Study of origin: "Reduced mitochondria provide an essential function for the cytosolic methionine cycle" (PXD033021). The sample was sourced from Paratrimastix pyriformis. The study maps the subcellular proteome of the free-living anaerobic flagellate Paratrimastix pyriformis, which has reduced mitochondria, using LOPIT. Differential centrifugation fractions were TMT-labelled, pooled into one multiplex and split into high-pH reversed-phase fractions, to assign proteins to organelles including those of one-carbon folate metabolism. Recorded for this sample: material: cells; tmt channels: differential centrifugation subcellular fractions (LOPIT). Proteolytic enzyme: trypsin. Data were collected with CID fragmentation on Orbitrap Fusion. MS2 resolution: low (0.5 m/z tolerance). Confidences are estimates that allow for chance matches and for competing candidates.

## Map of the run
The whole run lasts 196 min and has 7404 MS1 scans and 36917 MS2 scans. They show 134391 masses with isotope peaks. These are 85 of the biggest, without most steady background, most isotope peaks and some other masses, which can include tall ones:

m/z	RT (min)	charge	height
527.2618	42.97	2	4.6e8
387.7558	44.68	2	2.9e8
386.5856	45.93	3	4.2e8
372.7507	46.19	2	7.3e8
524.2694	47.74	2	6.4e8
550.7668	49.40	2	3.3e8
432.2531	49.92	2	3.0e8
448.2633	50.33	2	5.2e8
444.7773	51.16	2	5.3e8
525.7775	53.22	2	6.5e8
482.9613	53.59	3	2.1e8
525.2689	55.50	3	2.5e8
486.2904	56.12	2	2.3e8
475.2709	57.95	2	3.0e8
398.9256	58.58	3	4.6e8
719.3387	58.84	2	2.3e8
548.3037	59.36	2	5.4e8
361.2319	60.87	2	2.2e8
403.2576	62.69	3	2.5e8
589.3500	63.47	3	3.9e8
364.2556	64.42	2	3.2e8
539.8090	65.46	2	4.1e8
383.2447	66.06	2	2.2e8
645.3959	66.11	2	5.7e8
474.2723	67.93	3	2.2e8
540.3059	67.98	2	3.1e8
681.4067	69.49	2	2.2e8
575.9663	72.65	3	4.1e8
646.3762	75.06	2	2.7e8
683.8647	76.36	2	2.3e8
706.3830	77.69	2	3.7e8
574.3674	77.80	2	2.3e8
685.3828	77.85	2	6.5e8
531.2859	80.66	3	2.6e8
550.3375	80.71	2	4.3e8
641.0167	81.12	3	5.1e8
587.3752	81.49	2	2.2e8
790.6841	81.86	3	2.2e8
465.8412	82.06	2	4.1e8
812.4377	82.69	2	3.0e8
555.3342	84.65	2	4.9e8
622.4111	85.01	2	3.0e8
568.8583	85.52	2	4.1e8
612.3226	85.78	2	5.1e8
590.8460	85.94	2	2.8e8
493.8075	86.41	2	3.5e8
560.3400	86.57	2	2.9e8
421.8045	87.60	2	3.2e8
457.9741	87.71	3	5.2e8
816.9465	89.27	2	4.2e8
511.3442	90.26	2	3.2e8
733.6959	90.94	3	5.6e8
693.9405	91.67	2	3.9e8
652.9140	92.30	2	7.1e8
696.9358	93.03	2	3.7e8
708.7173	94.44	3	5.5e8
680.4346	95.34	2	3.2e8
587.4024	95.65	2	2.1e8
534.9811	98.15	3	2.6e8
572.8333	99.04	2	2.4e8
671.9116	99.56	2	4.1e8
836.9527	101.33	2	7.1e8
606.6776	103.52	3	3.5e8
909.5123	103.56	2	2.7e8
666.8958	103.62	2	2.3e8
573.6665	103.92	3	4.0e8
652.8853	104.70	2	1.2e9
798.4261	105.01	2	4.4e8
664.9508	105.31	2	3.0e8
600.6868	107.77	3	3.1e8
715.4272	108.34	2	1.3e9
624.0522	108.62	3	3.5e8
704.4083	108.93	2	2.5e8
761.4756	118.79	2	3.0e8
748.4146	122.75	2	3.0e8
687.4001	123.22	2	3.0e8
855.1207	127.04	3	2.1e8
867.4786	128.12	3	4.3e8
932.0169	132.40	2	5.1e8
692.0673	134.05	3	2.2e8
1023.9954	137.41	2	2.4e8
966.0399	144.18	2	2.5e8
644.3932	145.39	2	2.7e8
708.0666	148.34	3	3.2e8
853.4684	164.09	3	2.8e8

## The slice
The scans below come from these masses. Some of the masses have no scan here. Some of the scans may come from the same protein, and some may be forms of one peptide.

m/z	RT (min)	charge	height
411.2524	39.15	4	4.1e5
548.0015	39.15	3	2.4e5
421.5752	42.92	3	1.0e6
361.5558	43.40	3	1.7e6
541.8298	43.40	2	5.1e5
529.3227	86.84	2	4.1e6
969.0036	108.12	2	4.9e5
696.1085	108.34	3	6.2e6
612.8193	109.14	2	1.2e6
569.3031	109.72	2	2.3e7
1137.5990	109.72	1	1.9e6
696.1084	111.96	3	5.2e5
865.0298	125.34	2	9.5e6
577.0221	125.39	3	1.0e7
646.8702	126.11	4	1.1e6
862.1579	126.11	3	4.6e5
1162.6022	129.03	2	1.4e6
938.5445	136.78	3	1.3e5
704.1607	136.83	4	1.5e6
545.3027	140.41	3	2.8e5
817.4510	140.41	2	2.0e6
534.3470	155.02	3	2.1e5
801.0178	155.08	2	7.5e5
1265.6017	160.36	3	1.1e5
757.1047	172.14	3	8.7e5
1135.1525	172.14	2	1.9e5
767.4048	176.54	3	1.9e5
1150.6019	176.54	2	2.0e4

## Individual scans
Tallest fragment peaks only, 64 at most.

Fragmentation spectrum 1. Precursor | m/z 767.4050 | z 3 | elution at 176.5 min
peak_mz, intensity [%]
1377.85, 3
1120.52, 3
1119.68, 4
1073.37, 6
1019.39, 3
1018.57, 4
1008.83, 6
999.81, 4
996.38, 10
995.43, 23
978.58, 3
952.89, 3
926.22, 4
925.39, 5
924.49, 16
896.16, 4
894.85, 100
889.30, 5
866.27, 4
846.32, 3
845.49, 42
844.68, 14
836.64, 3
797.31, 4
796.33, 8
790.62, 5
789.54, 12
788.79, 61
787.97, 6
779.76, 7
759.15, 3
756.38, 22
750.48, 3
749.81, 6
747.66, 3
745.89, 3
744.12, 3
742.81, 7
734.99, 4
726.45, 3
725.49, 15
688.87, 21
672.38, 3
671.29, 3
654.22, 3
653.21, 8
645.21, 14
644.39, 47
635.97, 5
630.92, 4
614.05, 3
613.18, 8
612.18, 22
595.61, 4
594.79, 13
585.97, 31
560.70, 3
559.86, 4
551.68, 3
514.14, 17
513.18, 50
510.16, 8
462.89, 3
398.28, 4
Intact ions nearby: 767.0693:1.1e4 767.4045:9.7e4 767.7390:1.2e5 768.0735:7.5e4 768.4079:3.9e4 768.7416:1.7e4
Matched peaks: 894.85 = b16 2+; 788.79 = b14 2+; 513.18 = y4; 644.39 = b11-H2O 2+; 995.43 = y9; 612.18 = y5; 688.87 = b12 2+; 514.14 = y4 isotope; 924.49 = y8; 725.49 = y6; 844.68 = b15 2+; 594.79 = b10-H2O 2+; 996.38 = y9 isotope; 653.21 = b11 2+ or b5-H2O; 796.33 = y7; 613.18 = y5 isotope; 925.39 = y8 isotope; 1119.68 = b9; 797.31 = y7 isotope; 398.28 = y3; 1018.57 = b8; 1019.39 = b8 isotope; 726.45 = y6 isotope; 671.29 = b5; 1120.52 = b9 isotope
Likeliest peptide: [+229.1629]-GVVADAFETSVAQALVDLEH, 99%
Source protein: 40S ribosomal protein S7 (PAPYR_4824, A0ABQ8UJ93)

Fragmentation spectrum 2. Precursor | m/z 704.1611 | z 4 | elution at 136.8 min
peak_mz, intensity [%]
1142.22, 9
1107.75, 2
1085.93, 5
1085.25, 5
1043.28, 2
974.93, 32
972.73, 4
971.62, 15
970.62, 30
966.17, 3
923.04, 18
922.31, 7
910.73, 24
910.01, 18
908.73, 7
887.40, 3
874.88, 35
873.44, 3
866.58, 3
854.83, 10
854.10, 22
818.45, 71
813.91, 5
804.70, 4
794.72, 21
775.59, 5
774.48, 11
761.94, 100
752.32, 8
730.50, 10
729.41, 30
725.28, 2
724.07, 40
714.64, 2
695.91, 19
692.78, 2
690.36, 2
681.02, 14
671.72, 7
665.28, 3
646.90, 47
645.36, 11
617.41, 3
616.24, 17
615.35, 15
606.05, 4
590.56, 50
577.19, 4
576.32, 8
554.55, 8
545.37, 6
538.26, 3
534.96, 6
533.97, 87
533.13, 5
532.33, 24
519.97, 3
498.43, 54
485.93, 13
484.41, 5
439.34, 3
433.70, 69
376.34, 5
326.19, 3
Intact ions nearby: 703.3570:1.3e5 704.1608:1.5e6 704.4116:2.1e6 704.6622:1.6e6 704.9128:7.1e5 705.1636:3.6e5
Matched peaks: 533.97 = b8 2+; 818.45 = b13 2+ or y13 2+; 433.70 = b6 2+; 498.43 = b7 2+; 590.56 = b9 2+; 646.90 = b10 2+; 724.07 = b18 3+; 874.88 = y14 2+; 974.93 = y16 2+; 729.41 = b5; 970.62 = y7; 532.33 = y3; 854.10 = b14 2+; 794.72 = b20 3+; 910.01 = y15 2+; 616.24 = b4; 971.62 = y7 isotope; 615.35 = b15 3+; 681.02 = b17 3+; 485.93 = y7 2+; 774.48 = y5; 645.36 = y4; 730.50 = b5 isotope; 545.37 = b3; 1085.25 = b18 2+; 376.34 = y1; 775.59 = y5 isotope; 617.41 = b4 isotope; 866.58 = b6; 1043.28 = y17 2+; 1107.75 = y8
Likeliest peptide: [+229.1629]-TLTAIHEAILDDIAHPVEIVGK[+229.1629], 99%
Source protein: 40S ribosomal protein S7 (PAPYR_4824, A0ABQ8UJ93)

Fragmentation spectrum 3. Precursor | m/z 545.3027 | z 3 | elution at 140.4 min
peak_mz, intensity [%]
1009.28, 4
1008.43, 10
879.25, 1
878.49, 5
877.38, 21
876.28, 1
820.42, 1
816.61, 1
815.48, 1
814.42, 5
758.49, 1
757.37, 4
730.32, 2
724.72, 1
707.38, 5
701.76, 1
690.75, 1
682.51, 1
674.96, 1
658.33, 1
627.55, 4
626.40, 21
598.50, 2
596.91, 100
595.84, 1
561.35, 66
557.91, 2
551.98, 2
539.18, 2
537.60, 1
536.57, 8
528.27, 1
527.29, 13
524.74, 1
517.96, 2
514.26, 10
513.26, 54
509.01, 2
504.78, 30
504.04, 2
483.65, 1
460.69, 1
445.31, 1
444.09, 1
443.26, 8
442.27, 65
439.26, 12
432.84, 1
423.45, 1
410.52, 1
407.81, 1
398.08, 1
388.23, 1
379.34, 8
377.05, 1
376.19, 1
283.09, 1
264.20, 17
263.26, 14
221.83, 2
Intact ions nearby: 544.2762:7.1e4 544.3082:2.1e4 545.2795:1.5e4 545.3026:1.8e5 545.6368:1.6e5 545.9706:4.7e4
Matched peaks: 596.91 = b10 2+; 561.35 = b9 2+; 442.27 = y4; 513.26 = y5; 504.78 = b8 2+; 877.38 = b7; 626.40 = y6; 439.26 = b7 2+; 514.26 = y5 isotope; 1008.43 = b8; 443.26 = y4 isotope; 379.34 = y7 2+; 878.49 = b7 isotope; 707.38 = b5; 814.42 = y8; 1009.28 = b8 isotope; 757.37 = y7; 627.55 = y6 isotope; 539.18 = precursor-H2O 3+; 758.49 = y7 isotope; 815.48 = y8 isotope
Likeliest peptide: [+229.1629]-SGAFDLGMLAPLGR, 99%
Source protein: Uncharacterized protein (PAPYR_7905, A0ABQ8UBX1)

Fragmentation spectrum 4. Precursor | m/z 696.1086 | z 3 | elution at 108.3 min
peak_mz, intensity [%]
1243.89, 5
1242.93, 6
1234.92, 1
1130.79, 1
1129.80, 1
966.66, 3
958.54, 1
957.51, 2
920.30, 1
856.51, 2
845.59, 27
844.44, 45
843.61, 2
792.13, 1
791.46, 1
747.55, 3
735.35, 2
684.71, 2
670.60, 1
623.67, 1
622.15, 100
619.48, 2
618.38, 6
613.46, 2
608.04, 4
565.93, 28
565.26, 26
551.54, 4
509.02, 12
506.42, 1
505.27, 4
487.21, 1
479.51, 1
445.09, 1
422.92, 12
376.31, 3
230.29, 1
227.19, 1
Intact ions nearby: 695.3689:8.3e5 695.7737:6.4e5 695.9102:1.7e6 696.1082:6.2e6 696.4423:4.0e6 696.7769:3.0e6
Matched peaks: 622.15 = b7 2+; 844.44 = y5; 845.59 = y5 isotope; 565.26 = b6 2+; 422.92 = y5 2+; 509.02 = b5 2+; 618.38 = y3; 1242.93 = b7; 1243.89 = b7 isotope; 505.27 = y2; 376.31 = y1; 747.55 = y4; 856.51 = b11 2+; 735.35 = b9 2+; 957.51 = y6; 619.48 = y3 isotope; 1129.80 = b6; 958.54 = y6 isotope; 506.42 = y2 isotope; 1130.79 = b6 isotope
Likeliest peptide: [+229.1629]-K[+229.1629]ISTQLIPELEK[+229.1629], 99%
Source protein: 40S ribosomal protein S7 (PAPYR_4824, A0ABQ8UJ93)

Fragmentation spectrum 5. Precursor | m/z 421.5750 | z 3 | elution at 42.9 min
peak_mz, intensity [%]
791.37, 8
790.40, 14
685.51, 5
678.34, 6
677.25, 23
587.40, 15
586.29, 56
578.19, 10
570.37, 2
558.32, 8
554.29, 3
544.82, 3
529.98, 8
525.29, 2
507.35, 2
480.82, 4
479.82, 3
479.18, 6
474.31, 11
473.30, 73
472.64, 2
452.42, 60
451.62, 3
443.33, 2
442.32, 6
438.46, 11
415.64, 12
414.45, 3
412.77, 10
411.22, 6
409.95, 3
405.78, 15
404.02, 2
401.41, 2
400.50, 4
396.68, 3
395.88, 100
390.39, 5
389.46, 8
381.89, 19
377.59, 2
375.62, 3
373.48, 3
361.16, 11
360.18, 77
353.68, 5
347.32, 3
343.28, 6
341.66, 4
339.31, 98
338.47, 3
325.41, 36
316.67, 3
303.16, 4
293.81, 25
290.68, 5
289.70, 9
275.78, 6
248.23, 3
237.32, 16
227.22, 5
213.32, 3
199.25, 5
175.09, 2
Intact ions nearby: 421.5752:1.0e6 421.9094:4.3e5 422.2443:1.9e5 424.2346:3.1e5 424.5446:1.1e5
Matched peaks: 395.88 = b7 2+; 339.31 = b6 2+; 360.18 = y3; 473.30 = y4; 452.42 = b8 2+; 586.29 = y5; 293.81 = y5 2+; 677.25 = b6; 237.32 = y4 2+; 587.40 = y5 isotope; 790.40 = b7; 415.64 = precursor-H2O 3+; 474.31 = y4 isotope; 361.16 = y3 isotope; 578.19 = b5; 289.70 = b5 2+; 529.98 = y9 2+; 558.32 = y10 2+; 791.37 = b7 isotope; 678.34 = b6 isotope; 479.18 = b4; 685.51 = y6; 480.82 = b9 2+; 303.16 = y2; 544.82 = b10 2+; 175.09 = y1
Likeliest peptide: FGHHVVIIGQR, 99%
Source protein: 40S ribosomal protein S7 (PAPYR_4824, A0ABQ8UJ93)

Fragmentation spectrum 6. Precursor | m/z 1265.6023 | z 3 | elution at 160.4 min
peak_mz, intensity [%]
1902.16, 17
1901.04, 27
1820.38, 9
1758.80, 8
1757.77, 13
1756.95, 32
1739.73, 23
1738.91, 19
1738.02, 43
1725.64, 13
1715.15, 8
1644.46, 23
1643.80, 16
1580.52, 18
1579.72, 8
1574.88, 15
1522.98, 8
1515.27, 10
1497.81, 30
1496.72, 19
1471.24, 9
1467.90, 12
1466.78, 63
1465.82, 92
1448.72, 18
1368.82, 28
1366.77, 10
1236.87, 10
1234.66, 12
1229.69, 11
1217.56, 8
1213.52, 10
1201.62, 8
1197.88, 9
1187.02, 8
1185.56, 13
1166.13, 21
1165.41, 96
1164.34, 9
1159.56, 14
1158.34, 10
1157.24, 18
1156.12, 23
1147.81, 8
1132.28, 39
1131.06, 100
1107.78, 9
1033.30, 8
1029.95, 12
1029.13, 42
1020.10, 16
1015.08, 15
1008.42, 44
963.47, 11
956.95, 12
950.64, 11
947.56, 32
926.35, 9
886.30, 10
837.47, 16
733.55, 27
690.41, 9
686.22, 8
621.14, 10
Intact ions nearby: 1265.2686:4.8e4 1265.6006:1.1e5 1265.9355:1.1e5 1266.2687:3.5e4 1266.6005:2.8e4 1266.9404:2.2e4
Matched peaks: 1165.41 = b18 2+; 1465.82 = y12; 1466.78 = y12 isotope; 1008.42 = b7; 1738.02 = y15; 1029.13 = b15 2+; 1756.95 = b13; 947.56 = b14 2+; 1368.82 = y11; 1901.04 = y16; 733.55 = y12 2+; 1156.12 = b18-H2O 2+; 1496.72 = b11; 1448.72 = y12-NH3; 1902.16 = y16 isotope; 837.47 = b5; 1643.80 = b12; 1757.77 = b13 isotope; 1725.64 = y29 2+; 1234.66 = b9-H2O; 1213.52 = b19 2+; 690.41 = b4-H2O; 1579.72 = y13
Likeliest peptide: [+229.1629]-DLYSEGNPFEDFIHYGTNPPLYENTSEFLR selected as M+1, 90%
Source protein: Methyltransferase type 12 (PAPYR_4946, A0ABQ8UIU3)

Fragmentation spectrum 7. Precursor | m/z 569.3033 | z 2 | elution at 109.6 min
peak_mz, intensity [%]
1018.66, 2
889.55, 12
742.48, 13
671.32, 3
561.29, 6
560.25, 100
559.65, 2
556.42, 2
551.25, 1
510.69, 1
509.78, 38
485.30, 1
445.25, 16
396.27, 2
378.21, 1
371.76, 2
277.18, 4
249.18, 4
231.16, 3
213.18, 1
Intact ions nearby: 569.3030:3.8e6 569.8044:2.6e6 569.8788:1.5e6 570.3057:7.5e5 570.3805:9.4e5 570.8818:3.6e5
Matched peaks: 560.25 = precursor-H2O 2+; 742.48 = b6; 889.55 = b7; 249.18 = y2; 231.16 = y2-H2O; 671.32 = b5; 1018.66 = b8; 556.42 = b4; 396.27 = y3; 378.21 = y3-H2O
Likeliest peptide: [+229.1629]-GVVADAFET, 99%
Source protein: 40S ribosomal protein S7 (PAPYR_4824, A0ABQ8UJ93)

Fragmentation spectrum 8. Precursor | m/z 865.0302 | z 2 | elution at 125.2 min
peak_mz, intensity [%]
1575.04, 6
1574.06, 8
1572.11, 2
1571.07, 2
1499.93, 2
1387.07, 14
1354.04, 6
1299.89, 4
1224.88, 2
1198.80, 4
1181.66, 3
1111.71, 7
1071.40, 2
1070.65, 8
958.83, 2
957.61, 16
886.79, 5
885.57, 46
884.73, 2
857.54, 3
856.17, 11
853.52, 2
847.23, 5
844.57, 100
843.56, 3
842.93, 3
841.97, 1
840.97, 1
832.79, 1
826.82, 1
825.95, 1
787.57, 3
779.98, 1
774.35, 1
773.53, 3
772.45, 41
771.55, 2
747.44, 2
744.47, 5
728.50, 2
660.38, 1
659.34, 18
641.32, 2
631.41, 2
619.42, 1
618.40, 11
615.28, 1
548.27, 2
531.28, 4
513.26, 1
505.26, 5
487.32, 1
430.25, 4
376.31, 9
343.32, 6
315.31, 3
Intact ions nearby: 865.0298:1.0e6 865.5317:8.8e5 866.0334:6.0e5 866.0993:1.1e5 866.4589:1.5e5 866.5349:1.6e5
Against scan 4, this peptide measures about 357.26 Da lighter. Shared peaks include scan 4's y1, y2, y3, y4, y5 and y6. Moved by the same mass: scan 4's b6 to 772.45 (b5 here), b7 to 885.57 (b6 here).
Matched peaks: 844.57 = y5; 885.57 = b6; 772.45 = b5; 659.34 = b4; 957.61 = y6; 1387.07 = y10; 856.17 = precursor-H2O 2+; 618.40 = y3; 376.31 = y1; 1070.65 = y7; 1111.71 = b8; 343.32 = b1; 505.26 = y2; 744.47 = a5; 430.25 = b2; 1299.89 = y9; 531.28 = b3; 1198.80 = y8; 857.54 = a6; 773.53 = b5 isotope; 315.31 = a1; 1181.66 = y8-NH3; 641.32 = b4-H2O; 747.44 = y4; 660.38 = b4 isotope; 619.42 = y3 isotope
Likeliest peptide: [+229.1629]-ISTQLIPELEK[+229.1629], 99%
Source protein: 40S ribosomal protein S7 (PAPYR_4824, A0ABQ8UJ93)

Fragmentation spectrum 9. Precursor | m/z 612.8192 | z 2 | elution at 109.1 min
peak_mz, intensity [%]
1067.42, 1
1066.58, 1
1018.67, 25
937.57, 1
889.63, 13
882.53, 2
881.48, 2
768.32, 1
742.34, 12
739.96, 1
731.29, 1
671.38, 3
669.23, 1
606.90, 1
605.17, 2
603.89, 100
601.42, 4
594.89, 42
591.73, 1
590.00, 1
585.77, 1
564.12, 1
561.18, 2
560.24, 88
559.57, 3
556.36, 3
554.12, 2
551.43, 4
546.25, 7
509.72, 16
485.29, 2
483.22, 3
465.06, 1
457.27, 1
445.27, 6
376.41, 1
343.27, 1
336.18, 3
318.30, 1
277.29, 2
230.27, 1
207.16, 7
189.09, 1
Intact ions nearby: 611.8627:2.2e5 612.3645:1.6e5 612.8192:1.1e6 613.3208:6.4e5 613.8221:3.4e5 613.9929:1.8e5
Relative to scan 7, the neutral mass is about 87.03 Da heavier. Recurring here: that scan's b4, b5, b6, b7 and b8. Moved by the same mass: that scan's y2 to 336.18 (y3 here), y3 to 483.22 (y4 here).
Matched peaks: 603.89 = precursor-H2O 2+; 1018.67 = b8; 889.63 = b7; 742.34 = b6; 207.16 = y2; 556.36 = b4; 483.22 = y4; 671.38 = b5; 336.18 = y3
Likeliest peptide: [+229.1629]-GVVADAFETS, 99%
Source protein: 40S ribosomal protein S7 (PAPYR_4824, A0ABQ8UJ93)

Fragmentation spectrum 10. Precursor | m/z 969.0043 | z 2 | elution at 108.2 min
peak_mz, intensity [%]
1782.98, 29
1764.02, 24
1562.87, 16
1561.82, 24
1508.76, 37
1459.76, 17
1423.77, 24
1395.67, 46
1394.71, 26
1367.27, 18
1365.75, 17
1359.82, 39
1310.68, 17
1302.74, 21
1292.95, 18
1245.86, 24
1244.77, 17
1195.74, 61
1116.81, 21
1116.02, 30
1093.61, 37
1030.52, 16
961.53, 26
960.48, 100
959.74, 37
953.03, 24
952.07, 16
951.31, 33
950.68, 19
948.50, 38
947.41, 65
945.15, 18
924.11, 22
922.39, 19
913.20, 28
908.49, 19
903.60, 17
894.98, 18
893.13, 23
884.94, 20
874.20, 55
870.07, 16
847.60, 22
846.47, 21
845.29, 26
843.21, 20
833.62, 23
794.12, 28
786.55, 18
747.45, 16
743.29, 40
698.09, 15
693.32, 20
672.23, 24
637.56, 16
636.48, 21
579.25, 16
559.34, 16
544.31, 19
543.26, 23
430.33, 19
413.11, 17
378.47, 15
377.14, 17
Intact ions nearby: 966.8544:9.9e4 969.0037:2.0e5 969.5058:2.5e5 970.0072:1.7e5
Matched peaks: 960.48 = precursor-H2O 2+; 1394.71 = b11; 672.23 = y6; 543.26 = y5; 636.48 = b4; 693.32 = b5; 922.39 = a7; 950.68 = b7; 430.33 = y4; 377.14 = b1; 1244.77 = y11; 1459.76 = y14; 579.25 = b3
Likeliest peptide: [+229.1629]-FTTGGPC[+57.0215]TTLELPASR, 99%
Source protein: Methyltransferase type 12 (PAPYR_4946, A0ABQ8UIU3)

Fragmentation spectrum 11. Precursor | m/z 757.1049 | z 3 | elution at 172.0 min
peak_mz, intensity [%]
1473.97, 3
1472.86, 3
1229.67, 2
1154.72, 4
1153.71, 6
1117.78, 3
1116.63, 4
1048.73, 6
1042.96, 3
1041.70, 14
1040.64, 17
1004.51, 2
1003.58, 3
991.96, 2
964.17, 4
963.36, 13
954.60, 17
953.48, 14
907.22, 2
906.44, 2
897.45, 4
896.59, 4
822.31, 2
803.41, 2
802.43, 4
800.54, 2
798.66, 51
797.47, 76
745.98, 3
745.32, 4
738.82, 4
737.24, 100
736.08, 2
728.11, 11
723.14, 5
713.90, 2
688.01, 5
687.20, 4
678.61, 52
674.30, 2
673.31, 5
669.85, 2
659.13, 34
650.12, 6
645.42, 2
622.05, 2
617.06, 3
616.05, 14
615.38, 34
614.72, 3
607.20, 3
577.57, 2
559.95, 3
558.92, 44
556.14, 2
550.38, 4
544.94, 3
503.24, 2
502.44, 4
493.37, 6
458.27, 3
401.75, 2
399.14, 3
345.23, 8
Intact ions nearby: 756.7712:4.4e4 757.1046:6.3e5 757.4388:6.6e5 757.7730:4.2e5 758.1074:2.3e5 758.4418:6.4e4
Matched peaks: 737.24 = b13 2+; 797.47 = y7; 678.61 = b12-H2O 2+; 798.66 = y7 isotope; 558.92 = b9 2+; 659.13 = b11 2+; 615.38 = b10 2+; 1040.64 = y10; 953.48 = y9; 963.36 = b17 2+; 728.11 = b13-H2O 2+; 345.23 = y3; 1153.71 = y11; 673.31 = b5; 896.59 = y8; 1154.72 = y11 isotope; 1116.63 = b9; 802.43 = b6; 1003.58 = b8; 1472.86 = b13; 1473.97 = b13 isotope; 1117.78 = b9 isotope; 458.27 = y4; 1004.51 = b8 isotope; 577.57 = y11 2+; 674.30 = b5 isotope; 803.41 = b6 isotope; 1229.67 = b10
Likeliest peptide: [+229.1629]-GISSVESNLLSGVPELLGLR, 99%
Source protein: Uncharacterized protein (PAPYR_7905, A0ABQ8UBX1)

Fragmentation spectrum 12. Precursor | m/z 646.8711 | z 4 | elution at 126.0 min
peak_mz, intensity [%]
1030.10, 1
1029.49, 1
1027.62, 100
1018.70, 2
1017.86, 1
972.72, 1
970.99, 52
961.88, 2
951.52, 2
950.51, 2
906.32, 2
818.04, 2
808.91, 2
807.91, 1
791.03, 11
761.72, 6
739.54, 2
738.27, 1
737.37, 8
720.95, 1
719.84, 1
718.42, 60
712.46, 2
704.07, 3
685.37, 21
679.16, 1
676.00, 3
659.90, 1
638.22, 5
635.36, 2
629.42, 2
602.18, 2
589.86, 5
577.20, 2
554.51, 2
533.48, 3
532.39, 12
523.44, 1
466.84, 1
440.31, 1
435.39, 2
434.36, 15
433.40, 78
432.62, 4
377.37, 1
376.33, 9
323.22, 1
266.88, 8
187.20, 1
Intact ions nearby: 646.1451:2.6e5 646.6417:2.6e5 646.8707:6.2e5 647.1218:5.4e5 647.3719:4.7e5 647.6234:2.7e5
Against scan 2, this peptide measures about 229.16 Da lighter. The peaks in common include that scan's y1 and y3. Moved by the same mass, divided by the ion's charge: scan 2's b18 2+ to 970.99, b20 3+ to 718.42.
Matched peaks: 433.40 = y2; 718.42 = b20 3+; 970.99 = b18 2+; 685.37 = b19 3+; 434.36 = y2 isotope; 532.39 = y3; 791.03 = y20 3+; 376.33 = y1; 737.37 = b21 3+; 266.88 = y3 2+; 761.72 = y12 2+; 533.48 = y3 isotope; 818.04 = y13 2+; 377.37 = y1 isotope
Likeliest peptide: TLTAIHEAILDDIAHPVEIVGK[+229.1629], 99%
Source protein: 40S ribosomal protein S7 (PAPYR_4824, A0ABQ8UJ93)

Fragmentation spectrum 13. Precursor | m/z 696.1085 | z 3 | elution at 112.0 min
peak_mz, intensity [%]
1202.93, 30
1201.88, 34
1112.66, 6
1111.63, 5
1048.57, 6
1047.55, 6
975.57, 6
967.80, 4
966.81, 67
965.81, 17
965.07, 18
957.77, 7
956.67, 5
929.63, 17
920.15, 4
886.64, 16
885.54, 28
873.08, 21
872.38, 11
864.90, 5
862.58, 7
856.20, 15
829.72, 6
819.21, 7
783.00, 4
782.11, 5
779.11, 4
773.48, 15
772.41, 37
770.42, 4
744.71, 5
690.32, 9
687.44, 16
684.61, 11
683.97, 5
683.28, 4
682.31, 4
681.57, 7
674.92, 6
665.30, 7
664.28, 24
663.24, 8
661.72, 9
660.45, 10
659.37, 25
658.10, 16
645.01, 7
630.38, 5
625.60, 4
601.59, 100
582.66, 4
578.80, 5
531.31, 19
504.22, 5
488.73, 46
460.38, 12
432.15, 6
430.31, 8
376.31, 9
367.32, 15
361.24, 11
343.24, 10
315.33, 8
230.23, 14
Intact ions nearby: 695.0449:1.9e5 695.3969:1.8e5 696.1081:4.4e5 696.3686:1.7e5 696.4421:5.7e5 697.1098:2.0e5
Compared with scan 8, the neutral mass is about 357.26 Da heavier. Recurring here: that scan's b1, b2, b3, b4, b5, b6, b8 and y1. Shifted by that mass: that scan's y2 to 862.58 (y3 here), y3 to 975.57 (y4 here), y5 to 1201.88 (y6 here).
Matched peaks: 601.59 = y6 2+; 488.73 = y4 2+; 772.41 = b5; 1201.88 = y6; 1202.93 = y6 isotope; 885.54 = b6; 659.37 = b4; 531.31 = b3; 658.10 = y7 2+; 886.64 = b6 isotope; 773.48 = b5 isotope; 856.20 = b11 2+; 367.32 = y2 2+; 872.38 = y11 2+; 660.45 = b4 isotope; 343.24 = b1; 376.31 = y1; 690.32 = precursor-H2O 3+; 315.33 = a1; 430.31 = b2; 862.58 = y3; 975.57 = y4; 1111.63 = b8
Likeliest peptide: [+229.1629]-ISTQLIPELEK[+229.1629]K[+229.1629], 99%
Source protein: 40S ribosomal protein S7 (PAPYR_4824, A0ABQ8UJ93)

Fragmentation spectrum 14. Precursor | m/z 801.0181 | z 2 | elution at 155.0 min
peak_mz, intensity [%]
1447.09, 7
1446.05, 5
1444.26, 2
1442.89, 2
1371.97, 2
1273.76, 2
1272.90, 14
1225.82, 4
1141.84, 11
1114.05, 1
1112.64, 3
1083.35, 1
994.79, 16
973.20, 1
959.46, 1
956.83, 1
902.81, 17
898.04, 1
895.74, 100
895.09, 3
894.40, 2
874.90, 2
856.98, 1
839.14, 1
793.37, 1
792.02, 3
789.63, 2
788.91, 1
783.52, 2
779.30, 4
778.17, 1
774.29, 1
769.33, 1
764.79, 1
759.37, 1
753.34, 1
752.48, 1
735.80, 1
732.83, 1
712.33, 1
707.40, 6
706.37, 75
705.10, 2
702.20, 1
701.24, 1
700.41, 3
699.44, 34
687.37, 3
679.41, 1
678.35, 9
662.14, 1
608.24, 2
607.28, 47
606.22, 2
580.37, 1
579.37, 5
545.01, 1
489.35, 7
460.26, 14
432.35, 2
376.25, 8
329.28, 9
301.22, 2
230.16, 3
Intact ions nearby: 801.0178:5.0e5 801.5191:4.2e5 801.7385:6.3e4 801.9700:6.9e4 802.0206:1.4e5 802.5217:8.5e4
Matched peaks: 895.74 = y6; 706.37 = b4; 607.28 = b3; 699.44 = y4; 902.81 = b6; 994.79 = y7; 460.26 = b2; 1272.90 = y9; 1141.84 = y8; 329.28 = b1; 678.35 = a4; 376.25 = y1; 489.35 = y2; 707.40 = b4 isotope; 579.37 = a3; 1225.82 = b9; 700.41 = y4 isotope; 1112.64 = b8; 792.02 = precursor-H2O 2+; 1273.76 = y9 isotope; 301.22 = a1; 608.24 = b3 isotope
Likeliest peptide: [+229.1629]-VMFVPVPLLK[+229.1629], 99%
Source protein: 40S ribosomal protein S7 (PAPYR_4824, A0ABQ8UJ93)

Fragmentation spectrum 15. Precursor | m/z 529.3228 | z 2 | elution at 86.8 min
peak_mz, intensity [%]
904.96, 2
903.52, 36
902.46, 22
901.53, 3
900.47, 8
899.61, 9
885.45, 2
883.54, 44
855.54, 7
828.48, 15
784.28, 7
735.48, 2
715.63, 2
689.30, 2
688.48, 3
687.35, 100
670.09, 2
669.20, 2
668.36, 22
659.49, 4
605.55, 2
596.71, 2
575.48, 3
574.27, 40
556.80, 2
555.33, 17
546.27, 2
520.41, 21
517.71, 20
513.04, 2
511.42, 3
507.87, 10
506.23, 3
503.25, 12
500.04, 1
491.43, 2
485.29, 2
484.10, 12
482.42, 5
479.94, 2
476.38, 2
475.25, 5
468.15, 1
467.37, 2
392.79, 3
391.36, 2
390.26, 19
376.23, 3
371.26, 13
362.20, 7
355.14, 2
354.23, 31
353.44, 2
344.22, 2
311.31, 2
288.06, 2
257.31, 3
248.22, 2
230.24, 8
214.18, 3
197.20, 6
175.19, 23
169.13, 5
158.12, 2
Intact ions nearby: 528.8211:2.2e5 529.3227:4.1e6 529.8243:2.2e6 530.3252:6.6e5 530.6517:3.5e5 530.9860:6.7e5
Matched peaks: 687.35 = b4; 883.54 = b6; 574.27 = b3; 354.23 = y3-NH3; 175.19 = y1; 668.36 = y6; 520.41 = precursor-H2O 2+; 390.26 = b1; 555.33 = y5; 371.26 = y3; 503.25 = b2; 484.10 = y4; 784.28 = b5; 362.20 = a1; 855.54 = a6; 475.25 = a2; 688.48 = b4 isotope; 355.14 = y3-NH3 isotope; 391.36 = b1 isotope; 669.20 = y6 isotope
Likeliest peptide: [+229.1629]-C[+57.0215]LALPVR, 99%
Source protein: 40S ribosomal protein S7 (PAPYR_4824, A0ABQ8UJ93)

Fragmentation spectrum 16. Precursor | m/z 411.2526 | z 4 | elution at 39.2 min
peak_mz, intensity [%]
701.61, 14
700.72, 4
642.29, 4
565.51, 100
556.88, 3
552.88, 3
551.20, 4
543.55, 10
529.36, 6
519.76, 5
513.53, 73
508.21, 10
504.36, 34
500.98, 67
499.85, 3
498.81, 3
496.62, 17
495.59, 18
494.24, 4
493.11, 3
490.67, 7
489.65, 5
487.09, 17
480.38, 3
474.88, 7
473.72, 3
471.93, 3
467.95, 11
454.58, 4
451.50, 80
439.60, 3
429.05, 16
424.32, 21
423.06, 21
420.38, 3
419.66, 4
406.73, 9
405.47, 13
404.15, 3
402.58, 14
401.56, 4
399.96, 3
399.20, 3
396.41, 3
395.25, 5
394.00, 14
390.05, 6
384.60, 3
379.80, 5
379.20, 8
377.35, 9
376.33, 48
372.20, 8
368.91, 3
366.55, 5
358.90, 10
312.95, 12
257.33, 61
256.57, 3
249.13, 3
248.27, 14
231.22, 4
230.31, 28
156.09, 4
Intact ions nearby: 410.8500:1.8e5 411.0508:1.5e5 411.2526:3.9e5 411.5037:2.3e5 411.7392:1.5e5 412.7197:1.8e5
Matched peaks: 565.51 = b6 2+; 451.50 = b4 2+; 513.53 = y2; 500.98 = b5 2+; 257.33 = y2 2+; 376.33 = y1; 358.90 = b2 2+; 377.35 = y1 isotope
Likeliest peptide: [+229.1629]-EK[+229.1629]ANVEHK[+229.1629], 95%
Source protein: 40S ribosomal protein S7 (PAPYR_4824, A0ABQ8UJ93)

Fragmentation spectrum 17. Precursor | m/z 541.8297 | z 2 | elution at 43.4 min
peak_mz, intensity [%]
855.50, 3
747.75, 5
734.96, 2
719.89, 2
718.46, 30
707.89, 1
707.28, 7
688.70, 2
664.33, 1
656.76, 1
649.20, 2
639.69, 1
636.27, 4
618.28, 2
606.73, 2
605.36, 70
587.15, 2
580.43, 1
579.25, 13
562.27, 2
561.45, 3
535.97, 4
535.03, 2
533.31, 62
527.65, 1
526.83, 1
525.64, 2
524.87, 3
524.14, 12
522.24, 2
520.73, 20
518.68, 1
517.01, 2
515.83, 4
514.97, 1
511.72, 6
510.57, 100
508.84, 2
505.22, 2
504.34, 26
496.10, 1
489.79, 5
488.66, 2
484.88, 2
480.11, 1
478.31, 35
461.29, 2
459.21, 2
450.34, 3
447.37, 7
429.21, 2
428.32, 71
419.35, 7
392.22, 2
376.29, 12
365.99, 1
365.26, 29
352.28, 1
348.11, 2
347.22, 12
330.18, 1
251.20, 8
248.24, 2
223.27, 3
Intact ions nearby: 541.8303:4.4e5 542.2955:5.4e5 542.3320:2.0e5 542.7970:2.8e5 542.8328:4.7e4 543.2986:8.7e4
Matched peaks: 428.32 = y6 2+; 605.36 = y4; 533.31 = precursor-H2O 2+; 478.31 = b4; 718.46 = y5; 365.26 = b3; 504.34 = y3; 579.25 = b5; 376.29 = y1; 347.22 = b3-H2O; 707.28 = b7; 447.37 = y2; 636.27 = b6; 855.50 = y6; 450.34 = a4; 561.45 = b5-H2O; 484.88 = y7 2+; 461.29 = b4-NH3; 505.22 = y3 isotope; 580.43 = b5 isotope
Likeliest peptide: NLHITGAK[+229.1629], 99%
Source protein: 40S ribosomal protein S7 (PAPYR_4824, A0ABQ8UJ93)

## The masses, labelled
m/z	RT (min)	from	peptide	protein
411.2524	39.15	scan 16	[+229.1629]-EK[+229.1629]ANVEHK[+229.1629]	40S ribosomal protein S7 (A0ABQ8UJ93)
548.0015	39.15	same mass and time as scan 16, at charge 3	[+229.1629]-EK[+229.1629]ANVEHK[+229.1629]	40S ribosomal protein S7 (A0ABQ8UJ93)
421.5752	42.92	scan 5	FGHHVVIIGQR	40S ribosomal protein S7 (A0ABQ8UJ93)
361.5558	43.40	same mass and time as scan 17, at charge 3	NLHITGAK[+229.1629]	40S ribosomal protein S7 (A0ABQ8UJ93)
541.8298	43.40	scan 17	NLHITGAK[+229.1629]	40S ribosomal protein S7 (A0ABQ8UJ93)
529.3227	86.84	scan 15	[+229.1629]-C[+57.0215]LALPVR	40S ribosomal protein S7 (A0ABQ8UJ93)
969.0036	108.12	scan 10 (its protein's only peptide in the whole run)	[+229.1629]-FTTGGPC[+57.0215]TTLELPASR	Methyltransferase type 12 (A0ABQ8UIU3) (rests on one peptide)
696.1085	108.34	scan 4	[+229.1629]-K[+229.1629]ISTQLIPELEK[+229.1629]	40S ribosomal protein S7 (A0ABQ8UJ93)
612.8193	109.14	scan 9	[+229.1629]-GVVADAFETS	40S ribosomal protein S7 (A0ABQ8UJ93)
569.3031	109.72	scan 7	[+229.1629]-GVVADAFET	40S ribosomal protein S7 (A0ABQ8UJ93)
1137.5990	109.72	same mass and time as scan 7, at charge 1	[+229.1629]-GVVADAFET	40S ribosomal protein S7 (A0ABQ8UJ93)
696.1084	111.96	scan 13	[+229.1629]-ISTQLIPELEK[+229.1629]K[+229.1629]	40S ribosomal protein S7 (A0ABQ8UJ93)
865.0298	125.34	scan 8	[+229.1629]-ISTQLIPELEK[+229.1629]	40S ribosomal protein S7 (A0ABQ8UJ93)
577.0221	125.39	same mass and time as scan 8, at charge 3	[+229.1629]-ISTQLIPELEK[+229.1629]	40S ribosomal protein S7 (A0ABQ8UJ93)
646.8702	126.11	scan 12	TLTAIHEAILDDIAHPVEIVGK[+229.1629]	40S ribosomal protein S7 (A0ABQ8UJ93)
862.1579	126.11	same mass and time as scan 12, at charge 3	TLTAIHEAILDDIAHPVEIVGK[+229.1629]	40S ribosomal protein S7 (A0ABQ8UJ93)
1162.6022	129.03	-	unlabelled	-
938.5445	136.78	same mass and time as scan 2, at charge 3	[+229.1629]-TLTAIHEAILDDIAHPVEIVGK[+229.1629]	40S ribosomal protein S7 (A0ABQ8UJ93)
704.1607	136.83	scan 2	[+229.1629]-TLTAIHEAILDDIAHPVEIVGK[+229.1629]	40S ribosomal protein S7 (A0ABQ8UJ93)
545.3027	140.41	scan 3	[+229.1629]-SGAFDLGMLAPLGR	Uncharacterized protein (A0ABQ8UBX1)
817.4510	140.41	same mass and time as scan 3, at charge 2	[+229.1629]-SGAFDLGMLAPLGR	Uncharacterized protein (A0ABQ8UBX1)
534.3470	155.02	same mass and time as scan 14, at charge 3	[+229.1629]-VMFVPVPLLK[+229.1629]	40S ribosomal protein S7 (A0ABQ8UJ93)
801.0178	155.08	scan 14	[+229.1629]-VMFVPVPLLK[+229.1629]	40S ribosomal protein S7 (A0ABQ8UJ93)
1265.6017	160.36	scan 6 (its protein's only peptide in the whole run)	[+229.1629]-DLYSEGNPFEDFIHYGTNPPLYENTSEFLR selected as M+1	Methyltransferase type 12 (A0ABQ8UIU3) (rests on one peptide)
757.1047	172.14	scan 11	[+229.1629]-GISSVESNLLSGVPELLGLR	Uncharacterized protein (A0ABQ8UBX1)
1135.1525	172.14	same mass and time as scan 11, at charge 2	[+229.1629]-GISSVESNLLSGVPELLGLR	Uncharacterized protein (A0ABQ8UBX1)
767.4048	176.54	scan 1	[+229.1629]-GVVADAFETSVAQALVDLEH	40S ribosomal protein S7 (A0ABQ8UJ93)
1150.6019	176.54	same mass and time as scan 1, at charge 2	[+229.1629]-GVVADAFETSVAQALVDLEH	40S ribosomal protein S7 (A0ABQ8UJ93)

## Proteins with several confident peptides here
- Scans 1, 2, 4, 5, 7, 8, 9, 12, 13, 14, 15, 16 and 17: 12 peptides of 40S ribosomal protein S7 (PAPYR_4824, A0ABQ8UJ93). These scans cover residues 13-32, 43-50, 62-71, 75-98, 100-106, 119-140 and 160-167 of its 189 residues.
- Scans 3 and 11: 2 peptides of Uncharacterized protein (PAPYR_7905, A0ABQ8UBX1). These scans cover residues 195-208 and 246-265 of its 327 residues.
- Scans 6 and 10: 2 peptides of Methyltransferase type 12 (PAPYR_4946, A0ABQ8UIU3). These scans cover residues 17-46 and 238-253 of its 809 residues.